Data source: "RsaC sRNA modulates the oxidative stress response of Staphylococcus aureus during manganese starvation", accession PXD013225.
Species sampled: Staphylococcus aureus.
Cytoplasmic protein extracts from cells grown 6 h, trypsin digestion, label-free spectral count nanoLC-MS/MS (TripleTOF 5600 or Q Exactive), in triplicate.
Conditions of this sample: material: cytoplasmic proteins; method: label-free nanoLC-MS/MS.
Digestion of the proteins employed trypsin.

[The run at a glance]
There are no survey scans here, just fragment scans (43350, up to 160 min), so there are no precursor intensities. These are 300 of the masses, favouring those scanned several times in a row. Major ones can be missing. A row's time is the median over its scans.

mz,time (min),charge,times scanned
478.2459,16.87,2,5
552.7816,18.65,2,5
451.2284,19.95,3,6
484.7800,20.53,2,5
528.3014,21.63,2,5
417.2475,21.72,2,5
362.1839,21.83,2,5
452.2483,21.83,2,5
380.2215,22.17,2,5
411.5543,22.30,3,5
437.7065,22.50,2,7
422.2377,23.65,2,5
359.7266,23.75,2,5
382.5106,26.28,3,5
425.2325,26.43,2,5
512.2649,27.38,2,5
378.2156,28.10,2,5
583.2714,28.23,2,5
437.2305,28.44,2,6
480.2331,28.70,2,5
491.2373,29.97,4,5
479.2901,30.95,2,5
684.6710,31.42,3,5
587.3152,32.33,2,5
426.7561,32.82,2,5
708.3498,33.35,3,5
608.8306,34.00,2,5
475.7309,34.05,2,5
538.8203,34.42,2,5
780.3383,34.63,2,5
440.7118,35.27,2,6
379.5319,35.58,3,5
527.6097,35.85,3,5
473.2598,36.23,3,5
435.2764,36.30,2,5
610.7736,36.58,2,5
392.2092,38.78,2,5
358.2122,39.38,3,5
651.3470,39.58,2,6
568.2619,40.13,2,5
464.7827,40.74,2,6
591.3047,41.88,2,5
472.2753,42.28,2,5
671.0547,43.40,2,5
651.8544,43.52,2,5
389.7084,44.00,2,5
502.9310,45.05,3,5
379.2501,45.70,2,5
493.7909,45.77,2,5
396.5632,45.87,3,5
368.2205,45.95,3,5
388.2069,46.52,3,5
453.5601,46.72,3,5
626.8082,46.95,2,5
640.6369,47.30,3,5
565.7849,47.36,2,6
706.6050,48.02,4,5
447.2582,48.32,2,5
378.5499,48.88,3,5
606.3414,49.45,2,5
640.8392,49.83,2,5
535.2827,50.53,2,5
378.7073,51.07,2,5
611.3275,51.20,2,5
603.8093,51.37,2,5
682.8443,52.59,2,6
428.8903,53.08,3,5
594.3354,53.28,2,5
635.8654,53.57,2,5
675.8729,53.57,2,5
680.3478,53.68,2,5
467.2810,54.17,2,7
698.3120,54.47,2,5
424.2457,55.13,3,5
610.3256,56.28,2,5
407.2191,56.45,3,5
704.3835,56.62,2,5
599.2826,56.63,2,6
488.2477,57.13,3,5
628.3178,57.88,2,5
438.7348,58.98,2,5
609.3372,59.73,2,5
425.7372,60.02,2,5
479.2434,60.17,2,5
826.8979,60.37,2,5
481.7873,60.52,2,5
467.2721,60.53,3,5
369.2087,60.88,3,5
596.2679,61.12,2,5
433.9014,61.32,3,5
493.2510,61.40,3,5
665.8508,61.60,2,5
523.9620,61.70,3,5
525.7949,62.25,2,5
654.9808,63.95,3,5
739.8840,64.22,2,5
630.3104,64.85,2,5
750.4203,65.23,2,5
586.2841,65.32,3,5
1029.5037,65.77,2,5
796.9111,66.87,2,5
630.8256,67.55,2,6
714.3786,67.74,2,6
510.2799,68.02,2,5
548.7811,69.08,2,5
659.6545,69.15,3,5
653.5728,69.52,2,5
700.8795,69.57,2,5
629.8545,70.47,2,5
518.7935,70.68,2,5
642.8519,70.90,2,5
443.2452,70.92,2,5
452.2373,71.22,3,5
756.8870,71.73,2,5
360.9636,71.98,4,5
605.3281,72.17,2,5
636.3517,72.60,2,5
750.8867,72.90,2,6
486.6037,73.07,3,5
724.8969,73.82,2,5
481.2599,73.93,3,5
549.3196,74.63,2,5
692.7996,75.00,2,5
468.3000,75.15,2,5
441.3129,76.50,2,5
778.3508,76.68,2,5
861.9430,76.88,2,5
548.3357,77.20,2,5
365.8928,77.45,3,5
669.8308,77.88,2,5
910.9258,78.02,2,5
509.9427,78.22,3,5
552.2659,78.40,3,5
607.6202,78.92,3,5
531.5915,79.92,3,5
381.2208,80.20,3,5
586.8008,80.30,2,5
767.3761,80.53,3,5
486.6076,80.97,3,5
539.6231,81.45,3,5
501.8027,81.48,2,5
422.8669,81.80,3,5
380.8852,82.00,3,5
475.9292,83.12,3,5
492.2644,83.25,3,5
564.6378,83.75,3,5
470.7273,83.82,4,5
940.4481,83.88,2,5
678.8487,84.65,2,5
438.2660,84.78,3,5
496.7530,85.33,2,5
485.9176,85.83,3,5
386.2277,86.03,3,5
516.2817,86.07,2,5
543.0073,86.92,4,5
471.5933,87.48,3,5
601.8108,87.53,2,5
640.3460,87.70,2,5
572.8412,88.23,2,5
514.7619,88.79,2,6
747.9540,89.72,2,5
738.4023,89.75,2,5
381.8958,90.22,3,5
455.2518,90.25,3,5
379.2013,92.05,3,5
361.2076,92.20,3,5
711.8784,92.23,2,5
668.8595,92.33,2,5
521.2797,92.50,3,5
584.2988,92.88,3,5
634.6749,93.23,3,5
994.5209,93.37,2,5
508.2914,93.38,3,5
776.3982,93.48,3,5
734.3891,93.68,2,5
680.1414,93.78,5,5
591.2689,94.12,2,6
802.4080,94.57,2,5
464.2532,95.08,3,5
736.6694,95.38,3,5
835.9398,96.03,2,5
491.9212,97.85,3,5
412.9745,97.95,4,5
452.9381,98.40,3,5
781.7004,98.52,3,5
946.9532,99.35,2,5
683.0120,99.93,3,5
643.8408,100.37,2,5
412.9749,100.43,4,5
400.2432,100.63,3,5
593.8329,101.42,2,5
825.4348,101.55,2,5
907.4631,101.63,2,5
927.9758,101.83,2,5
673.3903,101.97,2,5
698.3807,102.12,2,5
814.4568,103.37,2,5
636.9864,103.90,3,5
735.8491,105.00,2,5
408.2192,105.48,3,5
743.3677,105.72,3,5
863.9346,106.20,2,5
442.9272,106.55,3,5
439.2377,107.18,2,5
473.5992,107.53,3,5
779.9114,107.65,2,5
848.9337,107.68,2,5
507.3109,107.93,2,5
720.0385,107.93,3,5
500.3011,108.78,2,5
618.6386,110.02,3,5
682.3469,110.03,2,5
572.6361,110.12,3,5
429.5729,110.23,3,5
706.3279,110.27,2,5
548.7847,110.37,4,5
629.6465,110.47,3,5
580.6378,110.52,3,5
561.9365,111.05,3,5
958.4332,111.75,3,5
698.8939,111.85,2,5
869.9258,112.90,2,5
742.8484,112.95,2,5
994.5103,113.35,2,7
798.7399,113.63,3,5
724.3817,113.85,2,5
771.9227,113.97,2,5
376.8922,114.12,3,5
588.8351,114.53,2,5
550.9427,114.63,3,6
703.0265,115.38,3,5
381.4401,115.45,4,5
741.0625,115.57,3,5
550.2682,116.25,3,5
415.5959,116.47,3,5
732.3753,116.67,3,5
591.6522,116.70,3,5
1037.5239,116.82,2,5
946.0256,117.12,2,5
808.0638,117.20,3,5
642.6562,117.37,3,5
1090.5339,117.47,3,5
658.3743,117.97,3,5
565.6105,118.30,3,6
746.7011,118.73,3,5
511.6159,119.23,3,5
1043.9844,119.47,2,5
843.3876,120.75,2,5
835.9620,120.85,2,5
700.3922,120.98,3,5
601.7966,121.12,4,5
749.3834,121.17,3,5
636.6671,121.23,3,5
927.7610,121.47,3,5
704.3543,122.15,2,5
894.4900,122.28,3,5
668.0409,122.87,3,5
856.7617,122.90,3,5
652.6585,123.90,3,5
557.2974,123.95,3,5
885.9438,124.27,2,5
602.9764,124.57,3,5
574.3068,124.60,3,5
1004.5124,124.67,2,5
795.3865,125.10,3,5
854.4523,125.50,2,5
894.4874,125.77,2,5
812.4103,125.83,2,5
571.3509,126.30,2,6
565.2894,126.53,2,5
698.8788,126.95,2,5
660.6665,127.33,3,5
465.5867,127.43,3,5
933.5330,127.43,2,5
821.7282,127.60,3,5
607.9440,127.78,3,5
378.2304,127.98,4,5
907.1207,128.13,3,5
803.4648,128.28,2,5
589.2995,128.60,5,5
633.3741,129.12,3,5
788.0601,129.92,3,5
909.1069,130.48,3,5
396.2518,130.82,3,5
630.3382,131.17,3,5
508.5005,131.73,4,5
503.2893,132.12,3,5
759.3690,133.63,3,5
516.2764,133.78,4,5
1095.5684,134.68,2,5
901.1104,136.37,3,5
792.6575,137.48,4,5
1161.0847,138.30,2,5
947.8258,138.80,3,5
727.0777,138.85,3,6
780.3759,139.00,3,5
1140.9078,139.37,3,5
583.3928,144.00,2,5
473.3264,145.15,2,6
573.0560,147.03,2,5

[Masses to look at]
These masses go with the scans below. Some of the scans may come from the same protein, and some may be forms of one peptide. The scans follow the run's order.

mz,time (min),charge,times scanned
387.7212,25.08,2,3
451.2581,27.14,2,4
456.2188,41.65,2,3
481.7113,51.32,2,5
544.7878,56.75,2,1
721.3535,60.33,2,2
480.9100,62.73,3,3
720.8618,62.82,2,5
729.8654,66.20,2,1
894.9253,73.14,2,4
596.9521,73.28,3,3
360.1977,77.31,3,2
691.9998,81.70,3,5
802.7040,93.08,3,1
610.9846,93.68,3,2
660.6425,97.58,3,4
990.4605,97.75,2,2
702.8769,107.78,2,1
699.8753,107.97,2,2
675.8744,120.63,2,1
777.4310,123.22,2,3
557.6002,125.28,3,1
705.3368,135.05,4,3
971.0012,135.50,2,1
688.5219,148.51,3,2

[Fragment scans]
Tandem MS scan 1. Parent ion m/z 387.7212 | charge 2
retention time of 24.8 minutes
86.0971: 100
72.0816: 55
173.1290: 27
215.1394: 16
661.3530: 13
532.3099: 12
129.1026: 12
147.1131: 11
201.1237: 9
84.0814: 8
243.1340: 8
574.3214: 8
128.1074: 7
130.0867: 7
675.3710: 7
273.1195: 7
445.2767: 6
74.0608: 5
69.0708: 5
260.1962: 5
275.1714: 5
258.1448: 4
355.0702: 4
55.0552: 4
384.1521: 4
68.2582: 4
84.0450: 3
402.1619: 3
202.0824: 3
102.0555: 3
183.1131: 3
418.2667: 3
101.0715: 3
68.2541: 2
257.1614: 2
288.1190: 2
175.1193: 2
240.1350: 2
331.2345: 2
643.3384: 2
Best match: IENSAIK
Certainty: secure
Source protein: Ribose-phosphate pyrophosphokinase (prs, P65236)
Fragment annotation: 147.1131 [y1] | 260.1962 [y2] | 331.2345 [y3] | 418.2667 [y4] | 532.3099 [y5] | 661.3530 [y6] | 243.1340 [b2] | 129.1026 [y1-H2O] | 130.0867 [y1-NH3] | 201.1237 [y4-NH3²⁺] | 258.1448 [y5-NH3²⁺] | 643.3384 [y6-H2O] | 215.1394 [a2] | 202.0824 [internal-NS] | 273.1195 [internal-NSA] | 402.1619 [internal-ENSA] | 84.0450 [E-H2O immonium] | 84.0814 [K-NH3 immonium] | 86.0971 [L/I immonium] | 102.0555 [E immonium]

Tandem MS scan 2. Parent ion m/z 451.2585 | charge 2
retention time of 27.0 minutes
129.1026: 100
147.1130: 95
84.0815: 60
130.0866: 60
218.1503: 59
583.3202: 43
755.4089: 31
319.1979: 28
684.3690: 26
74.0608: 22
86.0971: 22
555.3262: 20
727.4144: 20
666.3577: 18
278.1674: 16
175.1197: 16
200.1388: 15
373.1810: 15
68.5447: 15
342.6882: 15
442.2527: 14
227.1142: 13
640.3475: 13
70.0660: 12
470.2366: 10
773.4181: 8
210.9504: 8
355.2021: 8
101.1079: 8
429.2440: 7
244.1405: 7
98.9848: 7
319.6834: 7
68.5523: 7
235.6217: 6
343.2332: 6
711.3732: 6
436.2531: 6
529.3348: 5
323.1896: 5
Best match: SREPITAK
Certainty: secure
Source protein: Ribose-phosphate pyrophosphokinase (prs, P65236)
Fragment annotation: 147.1130 [y1] | 218.1503 [y2] | 319.1979 [y3] | 529.3348 [y5] | 244.1405 [b2] | 373.1810 [b3] | 470.2366 [b4] | 235.6217 [b4²⁺] | 583.3202 [b5] | 684.3690 [b6] | 342.6882 [b6²⁺] | 755.4089 [b7] | 129.1026 [y1-H2O] | 130.0866 [y1-NH3] | 200.1388 [y2-H2O] | 227.1142 [b2-NH3] | 666.3577 [b6-H2O] | 555.3262 [a5] | 727.4144 [a7] | 442.2527 [parent-H2O²⁺] | 70.0660 [P immonium] | 74.0608 [T immonium] | 84.0815 [K-NH3 immonium] | 86.0971 [L/I immonium] | 101.1079 [K immonium]

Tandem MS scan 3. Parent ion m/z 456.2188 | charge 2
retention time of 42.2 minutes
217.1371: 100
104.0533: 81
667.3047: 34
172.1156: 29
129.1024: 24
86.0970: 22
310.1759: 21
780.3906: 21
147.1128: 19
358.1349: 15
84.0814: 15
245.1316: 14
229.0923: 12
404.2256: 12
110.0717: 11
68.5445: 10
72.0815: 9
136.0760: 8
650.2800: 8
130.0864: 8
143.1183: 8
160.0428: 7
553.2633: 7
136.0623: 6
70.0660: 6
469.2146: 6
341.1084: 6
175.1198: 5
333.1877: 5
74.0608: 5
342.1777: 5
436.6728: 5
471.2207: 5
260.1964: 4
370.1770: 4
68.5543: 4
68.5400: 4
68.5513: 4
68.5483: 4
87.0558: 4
Best match: MLNNEYK
Certainty: secure
Source protein: Ribose-phosphate pyrophosphokinase (prs, P65236)
Fragment annotation: 147.1128 [y1] | 310.1759 [y2] | 553.2633 [y4] | 667.3047 [y5] | 780.3906 [y6] | 245.1316 [b2] | 129.1024 [y1-H2O] | 130.0864 [y1-NH3] | 650.2800 [y5-NH3] | 217.1371 [a2] | 229.0923 [internal-NN] | 342.1777 [internal-LNN] | 358.1349 [internal-NNE] | 471.2207 [internal-LNNE] | 84.0814 [K-NH3 immonium] | 86.0970 [L/I immonium] | 87.0558 [N immonium] | 104.0533 [M immonium] | 136.0760 [Y immonium]

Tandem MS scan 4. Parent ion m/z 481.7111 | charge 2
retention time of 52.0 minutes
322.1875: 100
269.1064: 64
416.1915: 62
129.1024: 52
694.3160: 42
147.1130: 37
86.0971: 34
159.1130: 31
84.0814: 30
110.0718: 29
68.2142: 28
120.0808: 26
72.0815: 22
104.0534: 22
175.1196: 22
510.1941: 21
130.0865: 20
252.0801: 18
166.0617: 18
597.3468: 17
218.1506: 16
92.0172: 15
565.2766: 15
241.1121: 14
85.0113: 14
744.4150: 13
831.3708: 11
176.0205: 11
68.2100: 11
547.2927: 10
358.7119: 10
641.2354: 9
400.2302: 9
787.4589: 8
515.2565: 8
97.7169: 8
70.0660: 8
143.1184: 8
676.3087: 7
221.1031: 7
Best match: MHEQDFR
Certainty: secure
Source protein: Uncharacterized protein (BN1321_170009, A0A0D1H2Z4)
Fragment annotation: 175.1196 [y1] | 322.1875 [y2] | 565.2766 [y4] | 694.3160 [y5] | 831.3708 [y6] | 416.1915 [y6²⁺] | 269.1064 [b2] | 641.2354 [b5] | 676.3087 [y5-H2O] | 241.1121 [a2] | 510.1941 [internal-HEQD] | 104.0534 [M immonium] | 110.0718 [H immonium] | 120.0808 [F immonium]

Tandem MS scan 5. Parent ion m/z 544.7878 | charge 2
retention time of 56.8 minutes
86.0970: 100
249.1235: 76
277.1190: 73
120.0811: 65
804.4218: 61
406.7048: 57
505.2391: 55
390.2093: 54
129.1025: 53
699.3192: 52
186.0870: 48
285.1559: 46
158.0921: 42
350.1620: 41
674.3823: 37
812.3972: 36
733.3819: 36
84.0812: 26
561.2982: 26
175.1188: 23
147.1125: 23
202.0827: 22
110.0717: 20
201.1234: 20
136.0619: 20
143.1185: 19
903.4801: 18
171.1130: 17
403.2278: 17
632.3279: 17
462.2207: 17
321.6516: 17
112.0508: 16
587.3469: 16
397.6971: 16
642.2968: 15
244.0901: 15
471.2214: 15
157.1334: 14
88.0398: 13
Best match: unassigned

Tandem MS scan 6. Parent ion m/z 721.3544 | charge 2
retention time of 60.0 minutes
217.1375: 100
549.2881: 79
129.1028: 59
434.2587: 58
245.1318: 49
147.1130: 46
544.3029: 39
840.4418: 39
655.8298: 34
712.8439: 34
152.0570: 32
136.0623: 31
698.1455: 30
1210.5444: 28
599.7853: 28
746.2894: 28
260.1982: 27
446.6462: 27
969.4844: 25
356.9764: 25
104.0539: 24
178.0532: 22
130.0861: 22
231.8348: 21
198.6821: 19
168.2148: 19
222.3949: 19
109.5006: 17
Against scan 3, the neutral mass is about 530.27 Da heavier. Recurring here: that scan's b2 and y1. Shifted by that mass: scan 3's y2 to 840.4418 (y7 here).
Best match: MLNNEYKN[+0.9840]SSLK
Certainty: secure
Source protein: Ribose-phosphate pyrophosphokinase (prs, P65236)
Fragment annotation: 147.1130 [y1] | 260.1982 [y2] | 434.2587 [y4] | 549.2881 [y5] | 840.4418 [y7] | 969.4844 [y8] | 655.8298 [y11²⁺] | 245.1318 [b2] | 129.1028 [y1-H2O] | 130.0861 [y1-NH3] | 217.1375 [a2] | 712.8439 [parent-NH3²⁺] | 104.0539 [M immonium]

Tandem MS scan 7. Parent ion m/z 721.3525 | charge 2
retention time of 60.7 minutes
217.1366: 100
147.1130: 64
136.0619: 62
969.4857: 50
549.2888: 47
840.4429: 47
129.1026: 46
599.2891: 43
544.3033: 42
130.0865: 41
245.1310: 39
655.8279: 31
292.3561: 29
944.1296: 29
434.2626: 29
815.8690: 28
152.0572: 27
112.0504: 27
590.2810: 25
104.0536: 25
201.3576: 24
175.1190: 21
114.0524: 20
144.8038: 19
Same precursor as scan 6. The peaks in common include that scan's b2, y1, y4, y5, y7, y8 and y11²⁺.
Best match: MLNNEYKN[+0.9840]SSLK
Certainty: secure
Source protein: Ribose-phosphate pyrophosphokinase (prs, P65236)
Fragment annotation: 147.1130 [y1] | 434.2626 [y4] | 549.2888 [y5] | 840.4429 [y7] | 969.4857 [y8] | 599.2891 [y10²⁺] | 655.8279 [y11²⁺] | 245.1310 [b2] | 129.1026 [y1-H2O] | 130.0865 [y1-NH3] | 590.2810 [y10-H2O²⁺] | 217.1366 [a2] | 104.0536 [M immonium]

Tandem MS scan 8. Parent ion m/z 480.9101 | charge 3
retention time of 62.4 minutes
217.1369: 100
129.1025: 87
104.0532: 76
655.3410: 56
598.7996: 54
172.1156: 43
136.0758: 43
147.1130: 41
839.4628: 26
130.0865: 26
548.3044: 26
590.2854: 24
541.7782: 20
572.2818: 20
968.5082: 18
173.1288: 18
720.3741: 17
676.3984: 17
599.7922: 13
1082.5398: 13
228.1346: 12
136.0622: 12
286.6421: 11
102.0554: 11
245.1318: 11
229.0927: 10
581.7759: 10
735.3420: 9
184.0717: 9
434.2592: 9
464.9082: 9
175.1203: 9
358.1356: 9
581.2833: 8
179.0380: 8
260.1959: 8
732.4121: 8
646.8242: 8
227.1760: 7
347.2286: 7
Compared with scan 7, this peptide measures about 0.98 Da lighter. Shared peaks include scan 7's b2, y1 and y4. Shifted by that mass, divided by the ion's charge: scan 7's y5 to 548.3044, y7 to 839.4628, y8 to 968.5082, y10²⁺ to 598.7996, y11²⁺ to 655.3410.
Best match: MLNNEYKNSSLK
Certainty: secure
Source protein: Ribose-phosphate pyrophosphokinase (prs, P65236)
Fragment annotation: 147.1130 [y1] | 260.1959 [y2] | 347.2286 [y3] | 434.2592 [y4] | 548.3044 [y5] | 676.3984 [y6] | 839.4628 [y7] | 968.5082 [y8] | 1082.5398 [y9] | 541.7782 [y9²⁺] | 598.7996 [y10²⁺] | 655.3410 [y11²⁺] | 245.1318 [b2] | 129.1025 [y1-H2O] | 130.0865 [y1-NH3] | 590.2854 [y10-NH3²⁺] | 646.8242 [y11-NH3²⁺] | 217.1369 [a2] | 228.1346 [internal-LN] | 229.0927 [internal-NN] | 358.1356 [internal-NNE] | 102.0554 [E immonium] | 104.0532 [M immonium] | 136.0758 [Y immonium]

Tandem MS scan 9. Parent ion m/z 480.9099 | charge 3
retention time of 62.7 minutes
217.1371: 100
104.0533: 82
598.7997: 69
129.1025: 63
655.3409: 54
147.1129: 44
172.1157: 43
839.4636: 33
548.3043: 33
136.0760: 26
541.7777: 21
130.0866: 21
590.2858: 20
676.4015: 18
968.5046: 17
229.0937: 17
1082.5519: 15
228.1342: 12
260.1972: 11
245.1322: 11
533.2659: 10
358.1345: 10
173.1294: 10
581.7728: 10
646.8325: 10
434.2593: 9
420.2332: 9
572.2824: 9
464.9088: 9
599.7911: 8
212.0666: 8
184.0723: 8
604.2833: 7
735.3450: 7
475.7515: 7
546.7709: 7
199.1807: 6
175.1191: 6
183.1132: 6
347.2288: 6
Same precursor as scan 8 and at about the same time. Recurring here: that scan's y5, y6, y7, y8, y9, y9²⁺, y10²⁺ and y11²⁺.
Best match: MLNNEYKNSSLK
Certainty: secure
Source protein: Ribose-phosphate pyrophosphokinase (prs, P65236)
Fragment annotation: 147.1129 [y1] | 260.1972 [y2] | 347.2288 [y3] | 434.2593 [y4] | 548.3043 [y5] | 676.4015 [y6] | 839.4636 [y7] | 420.2332 [y7²⁺] | 968.5046 [y8] | 1082.5519 [y9] | 541.7777 [y9²⁺] | 598.7997 [y10²⁺] | 655.3409 [y11²⁺] | 245.1322 [b2] | 129.1025 [y1-H2O] | 130.0866 [y1-NH3] | 475.7515 [y8-H2O²⁺] | 533.2659 [y9-NH3²⁺] | 590.2858 [y10-NH3²⁺] | 646.8325 [y11-NH3²⁺] | 217.1371 [a2] | 228.1342 [internal-LN] | 229.0937 [internal-NN] | 358.1345 [internal-NNE] | 104.0533 [M immonium] | 136.0760 [Y immonium]

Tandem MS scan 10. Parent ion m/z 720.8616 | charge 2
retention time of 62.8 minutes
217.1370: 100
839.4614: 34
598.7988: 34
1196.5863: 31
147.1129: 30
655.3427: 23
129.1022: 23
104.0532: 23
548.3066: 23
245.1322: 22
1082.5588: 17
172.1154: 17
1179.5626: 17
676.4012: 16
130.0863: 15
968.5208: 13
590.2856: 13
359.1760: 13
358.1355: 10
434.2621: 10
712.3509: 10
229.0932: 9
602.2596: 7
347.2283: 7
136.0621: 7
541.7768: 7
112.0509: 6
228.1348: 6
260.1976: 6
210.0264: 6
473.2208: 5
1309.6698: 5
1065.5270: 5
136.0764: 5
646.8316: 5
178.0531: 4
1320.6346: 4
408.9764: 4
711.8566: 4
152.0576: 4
Same neutral mass as scan 8, at another charge and at about the same time. Shared peaks include scan 8's y5, y6, y7, y8, y9, y9²⁺, y10²⁺ and y11²⁺.
Best match: MLNNEYKNSSLK
Certainty: secure
Source protein: Ribose-phosphate pyrophosphokinase (prs, P65236)
Fragment annotation: 147.1129 [y1] | 260.1976 [y2] | 347.2283 [y3] | 434.2621 [y4] | 548.3066 [y5] | 676.4012 [y6] | 839.4614 [y7] | 968.5208 [y8] | 1082.5588 [y9] | 541.7768 [y9²⁺] | 1196.5863 [y10] | 598.7988 [y10²⁺] | 1309.6698 [y11] | 655.3427 [y11²⁺] | 245.1322 [b2] | 359.1760 [b3] | 473.2208 [b4] | 602.2596 [b5] | 129.1022 [y1-H2O] | 130.0863 [y1-NH3] | 1065.5270 [y9-NH3] | 1179.5626 [y10-NH3] | 590.2856 [y10-NH3²⁺] | 646.8316 [y11-NH3²⁺] | 217.1370 [a2] | 711.8566 [parent-H2O²⁺] | 712.3509 [parent-NH3²⁺] | 228.1348 [internal-LN] | 229.0932 [internal-NN] | 358.1355 [internal-NNE] | 104.0532 [M immonium] | 136.0764 [Y immonium]

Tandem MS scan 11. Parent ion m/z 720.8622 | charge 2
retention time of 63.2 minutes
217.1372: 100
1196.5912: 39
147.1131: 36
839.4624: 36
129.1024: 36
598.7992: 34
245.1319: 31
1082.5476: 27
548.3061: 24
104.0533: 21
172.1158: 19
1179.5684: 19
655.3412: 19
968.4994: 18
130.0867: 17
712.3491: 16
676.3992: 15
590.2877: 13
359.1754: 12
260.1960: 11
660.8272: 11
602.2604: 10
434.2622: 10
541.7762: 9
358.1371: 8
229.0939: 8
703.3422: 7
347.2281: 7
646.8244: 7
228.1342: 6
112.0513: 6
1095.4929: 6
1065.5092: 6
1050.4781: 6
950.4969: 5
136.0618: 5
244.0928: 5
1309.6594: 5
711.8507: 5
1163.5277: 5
The same precursor as scan 10 and at about the same time. The peaks in common include that scan's y6, y7, y8, y9, y9²⁺, y10, y10²⁺ and y11²⁺.
Best match: MLNNEYKNSSLK
Certainty: secure
Source protein: Ribose-phosphate pyrophosphokinase (prs, P65236)
Fragment annotation: 147.1131 [y1] | 260.1960 [y2] | 347.2281 [y3] | 434.2622 [y4] | 548.3061 [y5] | 676.3992 [y6] | 839.4624 [y7] | 968.4994 [y8] | 1082.5476 [y9] | 541.7762 [y9²⁺] | 1196.5912 [y10] | 598.7992 [y10²⁺] | 655.3412 [y11²⁺] | 245.1319 [b2] | 359.1754 [b3] | 602.2604 [b5] | 129.1024 [y1-H2O] | 130.0867 [y1-NH3] | 950.4969 [y8-H2O] | 1179.5684 [y10-NH3] | 590.2877 [y10-NH3²⁺] | 646.8244 [y11-NH3²⁺] | 217.1372 [a2] | 711.8507 [parent-H2O²⁺] | 712.3491 [parent-NH3²⁺] | 228.1342 [internal-LN] | 229.0939 [internal-NN] | 244.0928 [internal-NE] | 358.1371 [internal-NNE] | 104.0533 [M immonium]

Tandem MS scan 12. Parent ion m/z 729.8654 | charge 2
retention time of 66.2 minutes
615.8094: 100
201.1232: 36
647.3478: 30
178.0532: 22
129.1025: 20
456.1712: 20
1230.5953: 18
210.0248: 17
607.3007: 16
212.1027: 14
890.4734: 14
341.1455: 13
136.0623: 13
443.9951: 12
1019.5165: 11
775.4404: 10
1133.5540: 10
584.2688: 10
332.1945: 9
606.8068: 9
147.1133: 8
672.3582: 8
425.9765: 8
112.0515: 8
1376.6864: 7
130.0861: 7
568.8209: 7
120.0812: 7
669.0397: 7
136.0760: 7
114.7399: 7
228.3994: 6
Best match: DLPNEDKPAFGQK
Certainty: secure
Source protein: Phenylalanine--tRNA ligase alpha subunit (pheS, A0A0D6HST8)
Fragment annotation: 147.1133 [y1] | 332.1945 [y3] | 647.3478 [y6] | 775.4404 [y7] | 890.4734 [y8] | 1019.5165 [y9] | 1133.5540 [y10] | 1230.5953 [y11] | 615.8094 [y11²⁺] | 672.3582 [y12²⁺] | 129.1025 [y1-H2O] | 130.0861 [y1-NH3] | 606.8068 [y11-H2O²⁺] | 607.3007 [y11-NH3²⁺] | 584.2688 [b11-NH3²⁺] | 201.1232 [a2] | 212.1027 [internal-PN] | 341.1455 [internal-PNE] | 456.1712 [internal-PNED] | 120.0812 [F immonium]

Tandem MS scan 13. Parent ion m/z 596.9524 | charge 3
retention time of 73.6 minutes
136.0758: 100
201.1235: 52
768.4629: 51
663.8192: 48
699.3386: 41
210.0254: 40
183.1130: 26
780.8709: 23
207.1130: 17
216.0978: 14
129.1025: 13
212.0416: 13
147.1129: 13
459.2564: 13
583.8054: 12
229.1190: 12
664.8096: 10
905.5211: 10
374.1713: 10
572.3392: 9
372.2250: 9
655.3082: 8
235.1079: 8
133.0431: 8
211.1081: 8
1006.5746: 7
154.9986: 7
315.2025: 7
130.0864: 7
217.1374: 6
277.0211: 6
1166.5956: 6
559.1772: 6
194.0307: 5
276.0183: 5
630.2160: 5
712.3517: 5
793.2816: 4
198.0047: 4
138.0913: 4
Best match: EVYAC[+57.0215]C[+57.0215]THPVLSGPAK
Certainty: secure
Source protein: Ribose-phosphate pyrophosphokinase (prs, P65236)
Fragment annotation: 147.1129 [y1] | 315.2025 [y3] | 372.2250 [y4] | 459.2564 [y5] | 572.3392 [y6] | 768.4629 [y8] | 905.5211 [y9] | 1006.5746 [y10] | 1166.5956 [y11] | 583.8054 [y11²⁺] | 663.8192 [y12²⁺] | 699.3386 [y13²⁺] | 780.8709 [y14²⁺] | 229.1190 [b2] | 129.1025 [y1-H2O] | 130.0864 [y1-NH3] | 655.3082 [y12-NH3²⁺] | 211.1081 [b2-H2O] | 374.1713 [b3-H2O] | 201.1235 [a2] | 207.1130 [internal-YA-CO] | 235.1079 [internal-YA] | 559.1772 [internal-C[+57.0215]C[+57.0215]TH] | 133.0431 [C(cam) immonium] | 136.0758 [Y immonium]

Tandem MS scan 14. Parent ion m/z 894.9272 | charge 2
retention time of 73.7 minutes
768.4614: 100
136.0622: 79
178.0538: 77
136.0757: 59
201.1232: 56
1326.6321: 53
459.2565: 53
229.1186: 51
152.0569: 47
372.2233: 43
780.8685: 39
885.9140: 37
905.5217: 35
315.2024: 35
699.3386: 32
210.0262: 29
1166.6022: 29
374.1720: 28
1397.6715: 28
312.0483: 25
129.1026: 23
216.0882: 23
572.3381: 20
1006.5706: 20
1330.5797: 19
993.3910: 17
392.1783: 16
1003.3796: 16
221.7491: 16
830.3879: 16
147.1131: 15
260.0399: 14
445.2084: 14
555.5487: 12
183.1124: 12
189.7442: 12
Same neutral mass as scan 13, at another charge and at about the same time. The peaks in common include scan 13's y5, y6, y8, y9, y10, y11, y13²⁺ and y14²⁺.
Best match: EVYAC[+57.0215]C[+57.0215]THPVLSGPAK
Certainty: secure
Source protein: Ribose-phosphate pyrophosphokinase (prs, P65236)
Fragment annotation: 147.1131 [y1] | 315.2024 [y3] | 372.2233 [y4] | 459.2565 [y5] | 572.3381 [y6] | 768.4614 [y8] | 905.5217 [y9] | 1006.5706 [y10] | 1166.6022 [y11] | 1326.6321 [y12] | 1397.6715 [y13] | 699.3386 [y13²⁺] | 780.8685 [y14²⁺] | 229.1186 [b2] | 392.1783 [b3] | 1330.5797 [b11] | 129.1026 [y1-H2O] | 374.1720 [b3-H2O] | 445.2084 [b4-H2O] | 1003.3796 [b8-H2O] | 201.1232 [a2] | 885.9140 [parent-H2O²⁺] | 136.0757 [Y immonium]

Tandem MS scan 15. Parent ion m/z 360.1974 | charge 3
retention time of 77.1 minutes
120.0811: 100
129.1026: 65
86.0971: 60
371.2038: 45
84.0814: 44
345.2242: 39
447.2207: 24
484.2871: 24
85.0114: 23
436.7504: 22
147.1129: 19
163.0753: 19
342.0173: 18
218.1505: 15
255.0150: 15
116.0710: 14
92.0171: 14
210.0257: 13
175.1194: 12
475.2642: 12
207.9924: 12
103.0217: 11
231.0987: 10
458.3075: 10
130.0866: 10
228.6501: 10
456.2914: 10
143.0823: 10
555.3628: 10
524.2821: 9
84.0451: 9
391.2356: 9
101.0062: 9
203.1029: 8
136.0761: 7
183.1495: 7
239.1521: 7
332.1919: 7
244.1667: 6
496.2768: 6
Best match: VRDLFDNAK picked at isotope +1
Certainty: probable
Lower-ranked matches: STEEIKFPK - outside chance
The fragments do not clearly separate these candidates.
Source protein: ATP-dependent zinc metalloprotease FtsH (ftsH, A0A0E7WS66)
Fragment annotation under the best match: 147.1129 [y1] | 218.1505 [y2] | 332.1919 [y3] | 447.2207 [y4] | 371.2038 [b3] | 484.2871 [b4] | 129.1026 [y1-H2O] | 130.0866 [y1-NH3] | 239.1521 [b2-NH3] | 120.0811 [b2-NH3²⁺] | 456.2914 [a4] | 84.0814 [K-NH3 immonium] | 86.0971 [L/I immonium]

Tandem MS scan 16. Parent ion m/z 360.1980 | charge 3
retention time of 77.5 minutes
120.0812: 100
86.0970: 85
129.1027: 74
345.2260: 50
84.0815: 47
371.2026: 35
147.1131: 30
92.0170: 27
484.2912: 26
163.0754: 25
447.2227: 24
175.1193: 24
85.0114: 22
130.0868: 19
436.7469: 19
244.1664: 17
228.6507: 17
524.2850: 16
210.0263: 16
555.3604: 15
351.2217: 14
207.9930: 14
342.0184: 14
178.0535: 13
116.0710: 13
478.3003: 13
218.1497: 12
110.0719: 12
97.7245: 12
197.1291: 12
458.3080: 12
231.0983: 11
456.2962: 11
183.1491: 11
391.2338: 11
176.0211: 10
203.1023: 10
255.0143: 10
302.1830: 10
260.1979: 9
Best match: STEEIKFPK
Certainty: favoured
Lower-ranked matches: VRDLFDNAK picked at isotope +1 - outside chance
The fragments do not clearly separate these candidates.
Source protein: Ascorbate-specific PTS system EIIC component (ulaA, A0A380EDJ3), if the peptide is right
Fragment annotation under the best match: 147.1131 [y1] | 244.1664 [y2] | 391.2338 [y3] | 129.1027 [y1-H2O] | 130.0868 [y1-NH3] | 436.7469 [y7-H2O²⁺] | 84.0815 [K-NH3 immonium] | 86.0970 [L/I immonium] | 120.0812 [F immonium]

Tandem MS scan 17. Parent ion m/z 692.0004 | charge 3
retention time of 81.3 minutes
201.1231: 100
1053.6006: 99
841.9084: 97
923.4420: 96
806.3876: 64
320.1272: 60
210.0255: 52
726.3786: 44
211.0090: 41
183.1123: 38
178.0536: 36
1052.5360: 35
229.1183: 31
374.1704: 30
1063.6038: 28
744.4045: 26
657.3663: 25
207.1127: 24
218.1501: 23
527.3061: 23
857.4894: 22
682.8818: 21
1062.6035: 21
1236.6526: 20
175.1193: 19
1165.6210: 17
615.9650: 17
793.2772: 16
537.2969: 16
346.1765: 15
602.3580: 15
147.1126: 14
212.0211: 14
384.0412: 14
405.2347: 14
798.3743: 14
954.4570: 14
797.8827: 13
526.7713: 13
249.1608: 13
Against scan 14, this peptide measures about 285.14 Da heavier. Shared peaks include scan 14's b2. Shifted by that mass, divided by the ion's charge: scan 14's y4 to 657.3663 (y6 here), y5 to 744.4045 (y7 here), y6 to 857.4894 (y8 here), y8 to 1053.6006 (y10 here), y13²⁺ to 841.9084 (y15²⁺ here).
Best match: EVYAC[+57.0215]C[+57.0215]THPVLSGPAKER
Certainty: secure
Source protein: Ribose-phosphate pyrophosphokinase (prs, P65236)
Fragment annotation: 175.1193 [y1] | 657.3663 [y6] | 744.4045 [y7] | 857.4894 [y8] | 1053.6006 [y10] | 527.3061 [y10²⁺] | 726.3786 [y13²⁺] | 806.3876 [y14²⁺] | 841.9084 [y15²⁺] | 923.4420 [y16²⁺] | 615.9650 [y16³⁺] | 229.1183 [b2] | 797.8827 [y14-NH3²⁺] | 374.1704 [b3-H2O] | 201.1231 [a2]

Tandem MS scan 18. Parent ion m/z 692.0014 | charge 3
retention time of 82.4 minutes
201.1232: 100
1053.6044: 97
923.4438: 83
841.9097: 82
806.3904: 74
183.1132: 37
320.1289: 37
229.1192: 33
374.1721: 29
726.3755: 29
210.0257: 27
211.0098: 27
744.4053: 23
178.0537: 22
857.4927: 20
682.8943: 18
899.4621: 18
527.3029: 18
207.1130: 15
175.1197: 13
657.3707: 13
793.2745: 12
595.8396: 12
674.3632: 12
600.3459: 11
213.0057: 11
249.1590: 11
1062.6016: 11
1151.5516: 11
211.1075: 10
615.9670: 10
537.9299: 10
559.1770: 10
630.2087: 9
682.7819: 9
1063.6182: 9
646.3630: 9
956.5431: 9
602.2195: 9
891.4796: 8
Same precursor as scan 17. Shared peaks include scan 17's y8, y10, y10²⁺, y13²⁺, y14²⁺, y15²⁺, y16²⁺ and y16³⁺.
Best match: EVYAC[+57.0215]C[+57.0215]THPVLSGPAKER
Certainty: secure
Source protein: Ribose-phosphate pyrophosphokinase (prs, P65236)
Fragment annotation: 175.1197 [y1] | 600.3459 [y5] | 657.3707 [y6] | 744.4053 [y7] | 857.4927 [y8] | 956.5431 [y9] | 1053.6044 [y10] | 527.3029 [y10²⁺] | 595.8396 [y11²⁺] | 646.3630 [y12²⁺] | 726.3755 [y13²⁺] | 806.3904 [y14²⁺] | 841.9097 [y15²⁺] | 923.4438 [y16²⁺] | 615.9670 [y16³⁺] | 229.1192 [b2] | 211.1075 [b2-H2O] | 374.1721 [b3-H2O] | 201.1232 [a2] | 559.1770 [internal-C[+57.0215]C[+57.0215]TH]

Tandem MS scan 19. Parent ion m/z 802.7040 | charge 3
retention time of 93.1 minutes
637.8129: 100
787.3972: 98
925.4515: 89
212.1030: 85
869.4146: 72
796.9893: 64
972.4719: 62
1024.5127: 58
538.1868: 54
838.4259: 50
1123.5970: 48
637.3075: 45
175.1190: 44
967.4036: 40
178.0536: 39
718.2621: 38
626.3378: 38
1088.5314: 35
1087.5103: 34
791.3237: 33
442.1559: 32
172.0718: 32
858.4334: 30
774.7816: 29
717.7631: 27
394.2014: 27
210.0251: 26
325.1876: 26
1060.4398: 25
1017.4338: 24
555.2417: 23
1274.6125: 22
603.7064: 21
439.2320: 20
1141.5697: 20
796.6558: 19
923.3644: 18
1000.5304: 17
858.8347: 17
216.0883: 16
Best match: DDPNINPEEC[+57.0215]VVVSPDHGGVTR
Certainty: probable
Source protein: Ribose-phosphate pyrophosphokinase (prs, P65236)
Fragment annotation: 175.1190 [y1] | 626.3378 [y6] | 838.4259 [y8] | 925.4515 [y9] | 1024.5127 [y10] | 1123.5970 [y11] | 869.4146 [y16²⁺] | 1088.5314 [y20²⁺] | 442.1559 [b4] | 555.2417 [b5] | 325.1876 [internal-PNI] | 439.2320 [internal-PNIN]

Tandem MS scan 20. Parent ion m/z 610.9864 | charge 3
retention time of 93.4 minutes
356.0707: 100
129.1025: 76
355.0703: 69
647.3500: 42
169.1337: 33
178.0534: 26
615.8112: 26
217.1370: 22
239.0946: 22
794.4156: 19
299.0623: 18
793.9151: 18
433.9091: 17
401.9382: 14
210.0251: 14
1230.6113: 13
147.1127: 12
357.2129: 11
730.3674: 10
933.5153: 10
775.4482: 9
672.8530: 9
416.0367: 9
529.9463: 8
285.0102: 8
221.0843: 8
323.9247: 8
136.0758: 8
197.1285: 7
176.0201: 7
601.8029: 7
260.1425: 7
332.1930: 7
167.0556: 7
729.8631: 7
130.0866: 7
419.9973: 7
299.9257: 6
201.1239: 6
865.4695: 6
Against scan 12, the neutral mass is about 372.22 Da heavier. The peaks in common include scan 12's y1, y3, y6, y7, y11 and y11²⁺.
Best match: LMKDLPNEDKPAFGQK
Certainty: probable
Source protein: Phenylalanine--tRNA ligase alpha subunit (pheS, A0A0D6HST8)
Fragment annotation: 147.1127 [y1] | 332.1930 [y3] | 647.3500 [y6] | 775.4482 [y7] | 1230.6113 [y11] | 615.8112 [y11²⁺] | 729.8631 [y13²⁺] | 793.9151 [y14²⁺] | 129.1025 [y1-H2O] | 130.0866 [y1-NH3] | 794.4156 [b7-H2O] | 217.1370 [a2] | 357.2129 [internal-KDL] | 730.3674 [y13²⁺ iso1]

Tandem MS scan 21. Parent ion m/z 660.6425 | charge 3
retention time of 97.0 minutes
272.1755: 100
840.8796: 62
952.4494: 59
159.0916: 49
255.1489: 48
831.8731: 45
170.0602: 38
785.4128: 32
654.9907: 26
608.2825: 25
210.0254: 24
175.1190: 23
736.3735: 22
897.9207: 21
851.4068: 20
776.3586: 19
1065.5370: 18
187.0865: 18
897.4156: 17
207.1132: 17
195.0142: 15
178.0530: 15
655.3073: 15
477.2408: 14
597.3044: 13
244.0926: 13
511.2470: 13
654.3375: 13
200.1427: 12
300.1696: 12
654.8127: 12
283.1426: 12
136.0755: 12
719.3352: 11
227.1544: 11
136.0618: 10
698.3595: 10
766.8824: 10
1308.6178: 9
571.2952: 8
Best match: WIENEDQITDKMNTSR
Certainty: secure
Source protein: Peptide chain release factor 3 (prfC, Q99V72)
Fragment annotation: 175.1190 [y1] | 477.2408 [y4] | 608.2825 [y5] | 736.3735 [y6] | 851.4068 [y7] | 952.4494 [y8] | 1065.5370 [y9] | 597.3044 [y10²⁺] | 1308.6178 [y11] | 654.8127 [y11²⁺] | 719.3352 [y12²⁺] | 776.3586 [y13²⁺] | 840.8796 [y14²⁺] | 897.4156 [y15²⁺] | 300.1696 [b2] | 831.8731 [y14-H2O²⁺] | 272.1755 [a2] | 244.0926 [internal-EN] | 159.0916 [W immonium] | 897.9207 [y15²⁺ iso1]

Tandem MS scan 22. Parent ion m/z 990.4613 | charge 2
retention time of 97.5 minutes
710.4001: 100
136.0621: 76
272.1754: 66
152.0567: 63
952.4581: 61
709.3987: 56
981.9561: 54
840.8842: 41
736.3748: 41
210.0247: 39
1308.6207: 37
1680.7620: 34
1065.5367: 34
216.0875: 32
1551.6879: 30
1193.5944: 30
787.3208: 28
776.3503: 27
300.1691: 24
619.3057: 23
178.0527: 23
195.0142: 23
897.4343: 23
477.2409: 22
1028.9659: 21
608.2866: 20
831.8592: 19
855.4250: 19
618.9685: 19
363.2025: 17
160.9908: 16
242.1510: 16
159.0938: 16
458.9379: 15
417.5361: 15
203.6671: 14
Same neutral mass as scan 21, at another charge. Shared peaks include that scan's y5, y6, y8, y9, y11, y13²⁺, y14²⁺ and y15²⁺.
Best match: WIENEDQITDKMNTSR
Certainty: secure
Source protein: Peptide chain release factor 3 (prfC, Q99V72)
Fragment annotation: 363.2025 [y3] | 477.2409 [y4] | 608.2866 [y5] | 736.3748 [y6] | 952.4581 [y8] | 1065.5367 [y9] | 1193.5944 [y10] | 1308.6207 [y11] | 1551.6879 [y13] | 776.3503 [y13²⁺] | 1680.7620 [y14] | 840.8842 [y14²⁺] | 897.4343 [y15²⁺] | 300.1691 [b2] | 787.3208 [b6] | 831.8592 [y14-H2O²⁺] | 272.1754 [a2] | 981.9561 [parent-NH3²⁺] | 242.1510 [internal-QI] | 159.0938 [W immonium]

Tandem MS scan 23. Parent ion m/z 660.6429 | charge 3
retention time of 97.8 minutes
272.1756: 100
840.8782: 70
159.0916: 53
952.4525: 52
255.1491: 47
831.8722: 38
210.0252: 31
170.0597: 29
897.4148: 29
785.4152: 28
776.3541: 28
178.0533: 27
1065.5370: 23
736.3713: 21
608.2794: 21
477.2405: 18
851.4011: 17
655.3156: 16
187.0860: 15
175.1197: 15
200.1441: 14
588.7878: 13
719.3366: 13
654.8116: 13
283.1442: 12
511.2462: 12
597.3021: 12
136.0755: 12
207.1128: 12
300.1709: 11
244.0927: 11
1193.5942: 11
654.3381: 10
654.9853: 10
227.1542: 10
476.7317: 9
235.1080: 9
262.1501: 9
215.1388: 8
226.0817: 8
Same neutral mass as scan 22, at another charge and at about the same time. Shared peaks include scan 22's y5, y6, y8, y9, y10, y13²⁺, y14²⁺ and y15²⁺.
Best match: WIENEDQITDKMNTSR
Certainty: secure
Source protein: Peptide chain release factor 3 (prfC, Q99V72)
Fragment annotation: 175.1197 [y1] | 262.1501 [y2] | 477.2405 [y4] | 608.2794 [y5] | 736.3713 [y6] | 851.4011 [y7] | 952.4525 [y8] | 476.7317 [y8²⁺] | 1065.5370 [y9] | 1193.5942 [y10] | 597.3021 [y10²⁺] | 654.8116 [y11²⁺] | 719.3366 [y12²⁺] | 776.3541 [y13²⁺] | 840.8782 [y14²⁺] | 897.4148 [y15²⁺] | 300.1709 [b2] | 588.7878 [y10-NH3²⁺] | 831.8722 [y14-H2O²⁺] | 272.1756 [a2] | 215.1388 [internal-IT] | 226.0817 [internal-EN-H2O] | 244.0927 [internal-EN] | 159.0916 [W immonium] | 655.3156 [y11²⁺ iso1]

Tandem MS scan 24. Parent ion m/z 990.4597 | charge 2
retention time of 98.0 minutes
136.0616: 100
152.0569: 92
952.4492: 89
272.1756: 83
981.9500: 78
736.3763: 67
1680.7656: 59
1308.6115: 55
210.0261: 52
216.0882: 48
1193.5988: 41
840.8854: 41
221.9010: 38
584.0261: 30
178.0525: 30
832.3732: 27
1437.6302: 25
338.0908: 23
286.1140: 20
Same neutral mass as scan 21, at another charge. The peaks in common include that scan's y6, y8, y11 and y14²⁺.
Best match: WIENEDQITDKMNTSR
Certainty: probable
Source protein: Peptide chain release factor 3 (prfC, Q99V72)
Fragment annotation: 736.3763 [y6] | 952.4492 [y8] | 1193.5988 [y10] | 1308.6115 [y11] | 1680.7656 [y14] | 840.8854 [y14²⁺] | 832.3732 [y14-NH3²⁺] | 272.1756 [a2] | 981.9500 [parent-NH3²⁺]

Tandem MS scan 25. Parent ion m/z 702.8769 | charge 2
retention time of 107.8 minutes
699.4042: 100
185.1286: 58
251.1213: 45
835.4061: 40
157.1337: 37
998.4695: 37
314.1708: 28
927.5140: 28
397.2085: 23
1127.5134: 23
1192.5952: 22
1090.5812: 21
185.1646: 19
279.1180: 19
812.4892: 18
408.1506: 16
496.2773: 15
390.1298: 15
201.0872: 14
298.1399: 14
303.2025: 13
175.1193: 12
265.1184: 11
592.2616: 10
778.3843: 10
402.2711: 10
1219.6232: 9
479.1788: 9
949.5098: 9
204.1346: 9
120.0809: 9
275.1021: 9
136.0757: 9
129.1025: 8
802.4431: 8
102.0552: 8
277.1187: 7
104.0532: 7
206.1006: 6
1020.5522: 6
Best match: VIGDAFEVAQTVR
Certainty: probable
Source protein: Hydrolase (NCTC5664_02149, A0A380E0D8)
Fragment annotation: 175.1193 [y1] | 802.4431 [y7] | 949.5098 [y8] | 1020.5522 [y9] | 1192.5952 [y11] | 185.1646 [a2] | 102.0552 [E immonium] | 120.0809 [F immonium]
Probably co-isolated: LAEYDIPAEVVGK, 2+, precursor 702.37. Ions: 185.1286 [b2] | 204.1346 [y2] | 303.2025 [y3] | 314.1708 [b3] | 402.2711 [y4] | 592.2616 [b5] | 699.4042 [y7] | 812.4892 [y8] | 927.5140 [y9] | 1090.5812 [y10] | 1219.6232 [y11]

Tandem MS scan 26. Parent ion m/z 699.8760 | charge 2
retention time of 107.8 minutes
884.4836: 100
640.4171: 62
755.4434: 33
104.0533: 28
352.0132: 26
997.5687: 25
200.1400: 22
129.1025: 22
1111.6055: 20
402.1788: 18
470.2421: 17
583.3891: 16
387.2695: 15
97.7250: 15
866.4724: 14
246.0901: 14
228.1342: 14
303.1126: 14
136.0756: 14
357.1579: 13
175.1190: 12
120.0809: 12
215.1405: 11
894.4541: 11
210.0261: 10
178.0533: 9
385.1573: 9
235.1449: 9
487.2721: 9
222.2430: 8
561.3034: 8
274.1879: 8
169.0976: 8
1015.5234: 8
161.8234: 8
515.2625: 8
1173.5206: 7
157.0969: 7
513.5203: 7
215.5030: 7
Best match: VGMNIEDGPVLVR
Certainty: secure
Source protein: Quinone oxidoreductase (AS572_09500, A0AAP8CPF2)
Fragment annotation: 175.1190 [y1] | 274.1879 [y2] | 387.2695 [y3] | 583.3891 [y5] | 640.4171 [y6] | 755.4434 [y7] | 884.4836 [y8] | 997.5687 [y9] | 1111.6055 [y10] | 157.0969 [b2] | 402.1788 [b4] | 515.2625 [b5] | 866.4724 [y8-H2O] | 385.1573 [b4-NH3] | 129.1025 [a2] | 487.2721 [a5] | 200.1400 [internal-NI-CO] | 228.1342 [internal-NI] | 246.0901 [internal-MN] | 303.1126 [internal-GMN] | 104.0533 [M immonium]

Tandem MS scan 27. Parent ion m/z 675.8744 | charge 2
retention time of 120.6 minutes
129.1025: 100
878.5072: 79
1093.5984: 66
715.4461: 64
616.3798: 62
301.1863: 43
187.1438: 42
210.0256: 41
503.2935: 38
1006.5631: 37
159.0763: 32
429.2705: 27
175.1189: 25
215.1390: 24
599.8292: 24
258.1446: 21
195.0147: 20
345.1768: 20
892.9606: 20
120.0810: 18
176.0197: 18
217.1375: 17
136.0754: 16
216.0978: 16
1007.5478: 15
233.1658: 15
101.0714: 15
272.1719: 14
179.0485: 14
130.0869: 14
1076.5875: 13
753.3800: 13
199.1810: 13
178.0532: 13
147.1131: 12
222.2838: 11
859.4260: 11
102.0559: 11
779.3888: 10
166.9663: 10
Best match: TGVSQYVLSQLR
Certainty: secure
Source protein: DNA-binding protein (ACR79_02900, A0A0D1IGG4)
Fragment annotation: 175.1189 [y1] | 503.2935 [y4] | 616.3798 [y5] | 715.4461 [y6] | 878.5072 [y7] | 1006.5631 [y8] | 1093.5984 [y9] | 159.0763 [b2] | 258.1446 [b3] | 345.1768 [b4] | 216.0978 [internal-SQ] | 101.0714 [Q immonium] | 136.0754 [Y immonium]

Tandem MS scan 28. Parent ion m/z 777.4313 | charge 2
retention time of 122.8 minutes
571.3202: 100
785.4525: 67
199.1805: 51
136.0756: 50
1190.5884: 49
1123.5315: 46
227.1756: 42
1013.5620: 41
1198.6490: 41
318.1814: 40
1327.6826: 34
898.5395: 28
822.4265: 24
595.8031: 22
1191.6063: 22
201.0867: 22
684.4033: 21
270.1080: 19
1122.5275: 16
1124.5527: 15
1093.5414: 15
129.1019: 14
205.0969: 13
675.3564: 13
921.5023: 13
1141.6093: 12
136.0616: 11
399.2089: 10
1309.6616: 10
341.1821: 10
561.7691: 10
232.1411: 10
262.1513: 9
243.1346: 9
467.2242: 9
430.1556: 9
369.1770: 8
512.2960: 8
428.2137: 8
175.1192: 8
Best match: ILEGQDITLPELGR
Certainty: secure
Source protein: Uncharacterized protein (BN1321_170009, A0A0D1H2Z4)
Fragment annotation: 175.1192 [y1] | 232.1411 [y2] | 571.3202 [y5] | 684.4033 [y6] | 785.4525 [y7] | 898.5395 [y8] | 1013.5620 [y9] | 1141.6093 [y10] | 1198.6490 [y11] | 1327.6826 [y12] | 227.1756 [b2] | 1309.6616 [y12-H2O] | 199.1805 [a2] | 243.1346 [internal-LE] | 428.2137 [internal-LEGQ] | 430.1556 [internal-EGQD]

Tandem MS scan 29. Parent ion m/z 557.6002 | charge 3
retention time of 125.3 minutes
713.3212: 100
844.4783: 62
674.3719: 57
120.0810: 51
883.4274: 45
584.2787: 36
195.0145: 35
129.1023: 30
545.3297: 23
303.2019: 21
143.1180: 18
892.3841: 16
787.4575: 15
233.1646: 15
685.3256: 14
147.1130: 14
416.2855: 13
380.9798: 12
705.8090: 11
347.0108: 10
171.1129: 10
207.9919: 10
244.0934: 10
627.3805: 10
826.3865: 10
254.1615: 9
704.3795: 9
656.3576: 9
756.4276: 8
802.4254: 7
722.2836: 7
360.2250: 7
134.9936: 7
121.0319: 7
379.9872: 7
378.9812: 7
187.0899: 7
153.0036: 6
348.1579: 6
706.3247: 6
Best match: FLDQFKAVEDRGDM
Certainty: probable
Source protein: Phenylalanine--tRNA ligase alpha subunit (pheS, A0A0D6HST8)
Fragment annotation: 722.2836 [y6] | 892.3841 [y8] | 584.2787 [y10²⁺] | 705.8090 [y12²⁺] | 233.1646 [a2] | 120.0810 [F immonium]
Probably co-isolated: RPNTDELGLEELGVK, 3+, precursor 557.30. Ions: 147.1130 [y1] | 254.1615 [b2] | 303.2019 [y3] | 416.2855 [y4] | 545.3297 [y5] | 674.3719 [y6] | 713.3212 [b6] | 787.4575 [y7] | 844.4783 [y8] | 883.4274 [b8]

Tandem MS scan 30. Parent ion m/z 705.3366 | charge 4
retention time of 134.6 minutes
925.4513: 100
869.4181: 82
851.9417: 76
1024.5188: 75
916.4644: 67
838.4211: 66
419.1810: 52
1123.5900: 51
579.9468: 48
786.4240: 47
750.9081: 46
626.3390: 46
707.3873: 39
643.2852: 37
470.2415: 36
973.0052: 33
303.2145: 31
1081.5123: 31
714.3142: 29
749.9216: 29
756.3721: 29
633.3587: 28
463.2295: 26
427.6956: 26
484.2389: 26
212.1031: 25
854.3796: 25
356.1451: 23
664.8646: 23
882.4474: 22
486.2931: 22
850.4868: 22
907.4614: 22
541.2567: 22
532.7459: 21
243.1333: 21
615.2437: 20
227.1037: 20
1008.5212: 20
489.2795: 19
Compared with scan 19, this peptide measures about 412.23 Da heavier. Recurring here: that scan's y6, y8, y9, y10, y11 and y16²⁺. Moved by the same mass: that scan's b4 to 854.3796 (b7 here).
Best match: HFKDDPNINPEEC[+57.0215]VVVSPDHGGVTR
Certainty: probable
Source protein: Ribose-phosphate pyrophosphokinase (prs, P65236)
Fragment annotation: 489.2795 [y5] | 626.3390 [y6] | 838.4211 [y8] | 925.4513 [y9] | 463.2295 [y9²⁺] | 1024.5188 [y10] | 1123.5900 [y11] | 756.3721 [y14²⁺] | 869.4181 [y16²⁺] | 579.9468 [y16³⁺] | 643.2852 [b5] | 854.3796 [b7] | 427.6956 [b7²⁺] | 484.2389 [b8²⁺] | 1081.5123 [b9] | 541.2567 [b9²⁺] | 419.1810 [b7-NH3²⁺] | 532.7459 [b9-NH3²⁺] | 212.1031 [internal-PN] | 227.1037 [internal-PE] | 356.1451 [internal-PEE] | 615.2437 [internal-PEEC[+57.0215]V] | 714.3142 [internal-PEEC[+57.0215]VV]

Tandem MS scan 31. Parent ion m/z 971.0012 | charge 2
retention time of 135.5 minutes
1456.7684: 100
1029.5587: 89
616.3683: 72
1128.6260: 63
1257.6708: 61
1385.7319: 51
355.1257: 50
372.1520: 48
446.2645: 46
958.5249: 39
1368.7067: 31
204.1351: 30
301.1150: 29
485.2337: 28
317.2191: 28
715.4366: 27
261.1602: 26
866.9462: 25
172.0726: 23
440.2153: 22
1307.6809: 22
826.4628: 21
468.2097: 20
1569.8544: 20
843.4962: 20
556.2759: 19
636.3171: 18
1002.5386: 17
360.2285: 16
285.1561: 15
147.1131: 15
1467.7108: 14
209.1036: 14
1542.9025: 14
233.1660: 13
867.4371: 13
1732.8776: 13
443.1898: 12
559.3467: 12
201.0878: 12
Best match: GNEALAQEVADQVGIELGK
Certainty: secure
Source protein: Ribose-phosphate pyrophosphokinase (prs, P65236)
Fragment annotation: 147.1131 [y1] | 204.1351 [y2] | 317.2191 [y3] | 446.2645 [y4] | 559.3467 [y5] | 616.3683 [y6] | 715.4366 [y7] | 843.4962 [y8] | 958.5249 [y9] | 1029.5587 [y10] | 1128.6260 [y11] | 1257.6708 [y12] | 1385.7319 [y13] | 1456.7684 [y14] | 1569.8544 [y15] | 172.0726 [b2] | 301.1150 [b3] | 372.1520 [b4] | 485.2337 [b5] | 556.2759 [b6] | 826.4628 [y8-NH3] | 1368.7067 [y13-NH3] | 355.1257 [b4-NH3] | 468.2097 [b5-NH3] | 201.0878 [internal-EA] | 285.1561 [internal-QVG]

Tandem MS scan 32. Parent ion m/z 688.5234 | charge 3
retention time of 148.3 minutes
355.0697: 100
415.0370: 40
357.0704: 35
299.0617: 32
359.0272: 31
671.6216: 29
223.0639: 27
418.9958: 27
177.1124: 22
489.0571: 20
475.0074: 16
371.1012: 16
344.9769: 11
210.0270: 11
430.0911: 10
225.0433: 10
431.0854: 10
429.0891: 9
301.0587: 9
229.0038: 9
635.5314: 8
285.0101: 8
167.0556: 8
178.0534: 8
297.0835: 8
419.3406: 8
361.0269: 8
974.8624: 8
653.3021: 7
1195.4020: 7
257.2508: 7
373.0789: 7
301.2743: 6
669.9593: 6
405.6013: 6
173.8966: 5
Best match: unassigned

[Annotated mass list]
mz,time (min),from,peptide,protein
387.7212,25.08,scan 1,IENSAIK,prs
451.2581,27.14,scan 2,SREPITAK,prs
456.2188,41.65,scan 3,MLNNEYK,prs
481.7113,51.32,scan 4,MHEQDFR,Uncharacterized protein (A0A0D1H2Z4)
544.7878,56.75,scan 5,unassigned,-
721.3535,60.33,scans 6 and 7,MLNNEYKN[+0.9840]SSLK,prs
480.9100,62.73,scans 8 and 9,MLNNEYKNSSLK,prs
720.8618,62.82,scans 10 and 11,MLNNEYKNSSLK,prs
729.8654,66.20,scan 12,DLPNEDKPAFGQK,pheS
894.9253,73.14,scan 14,EVYAC[+57.0215]C[+57.0215]THPVLSGPAK,prs
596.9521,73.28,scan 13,EVYAC[+57.0215]C[+57.0215]THPVLSGPAK,prs
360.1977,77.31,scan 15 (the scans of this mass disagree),VRDLFDNAK picked at isotope +1,ftsH
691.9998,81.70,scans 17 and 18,EVYAC[+57.0215]C[+57.0215]THPVLSGPAKER,prs
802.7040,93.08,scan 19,DDPNINPEEC[+57.0215]VVVSPDHGGVTR,prs
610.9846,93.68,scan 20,LMKDLPNEDKPAFGQK,pheS
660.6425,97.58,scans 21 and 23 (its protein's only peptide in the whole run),WIENEDQITDKMNTSR,prfC (rests on one peptide)
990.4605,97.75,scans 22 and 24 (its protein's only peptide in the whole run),WIENEDQITDKMNTSR,prfC (rests on one peptide)
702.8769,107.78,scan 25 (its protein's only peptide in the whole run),VIGDAFEVAQTVR,Hydrolase (A0A380E0D8) (rests on one peptide)
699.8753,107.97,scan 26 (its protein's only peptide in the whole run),VGMNIEDGPVLVR,Quinone oxidoreductase (A0AAP8CPF2) (rests on one peptide)
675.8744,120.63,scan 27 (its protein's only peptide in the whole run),TGVSQYVLSQLR,DNA-binding protein (A0A0D1IGG4) (rests on one peptide)
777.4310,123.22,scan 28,ILEGQDITLPELGR,Uncharacterized protein (A0A0D1H2Z4)
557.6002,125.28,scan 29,FLDQFKAVEDRGDM,pheS
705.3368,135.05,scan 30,HFKDDPNINPEEC[+57.0215]VVVSPDHGGVTR,prs
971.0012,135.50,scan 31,GNEALAQEVADQVGIELGK,prs
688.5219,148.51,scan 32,unassigned,-

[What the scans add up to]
- Scans 1, 2, 3, 6, 7, 8, 9, 10, 11, 13, 14, 17, 18, 19, 30 and 31: 9 peptides of Ribose-phosphate pyrophosphokinase (prs, P65236). These scans cover residues 1-12, 18-36, 110-117, 161-185 and 251-275 of its 321 residues.
- Scans 4 and 28: 2 peptides of Uncharacterized protein (BN1321_170009, A0A0D1H2Z4). These scans cover residues 1-21 of its 99 residues.
- Scans 12, 20 and 29: 3 peptides of Phenylalanine--tRNA ligase alpha subunit (pheS, A0A0D6HST8). These scans cover residues 47-62 and 339-352 of its 352 residues.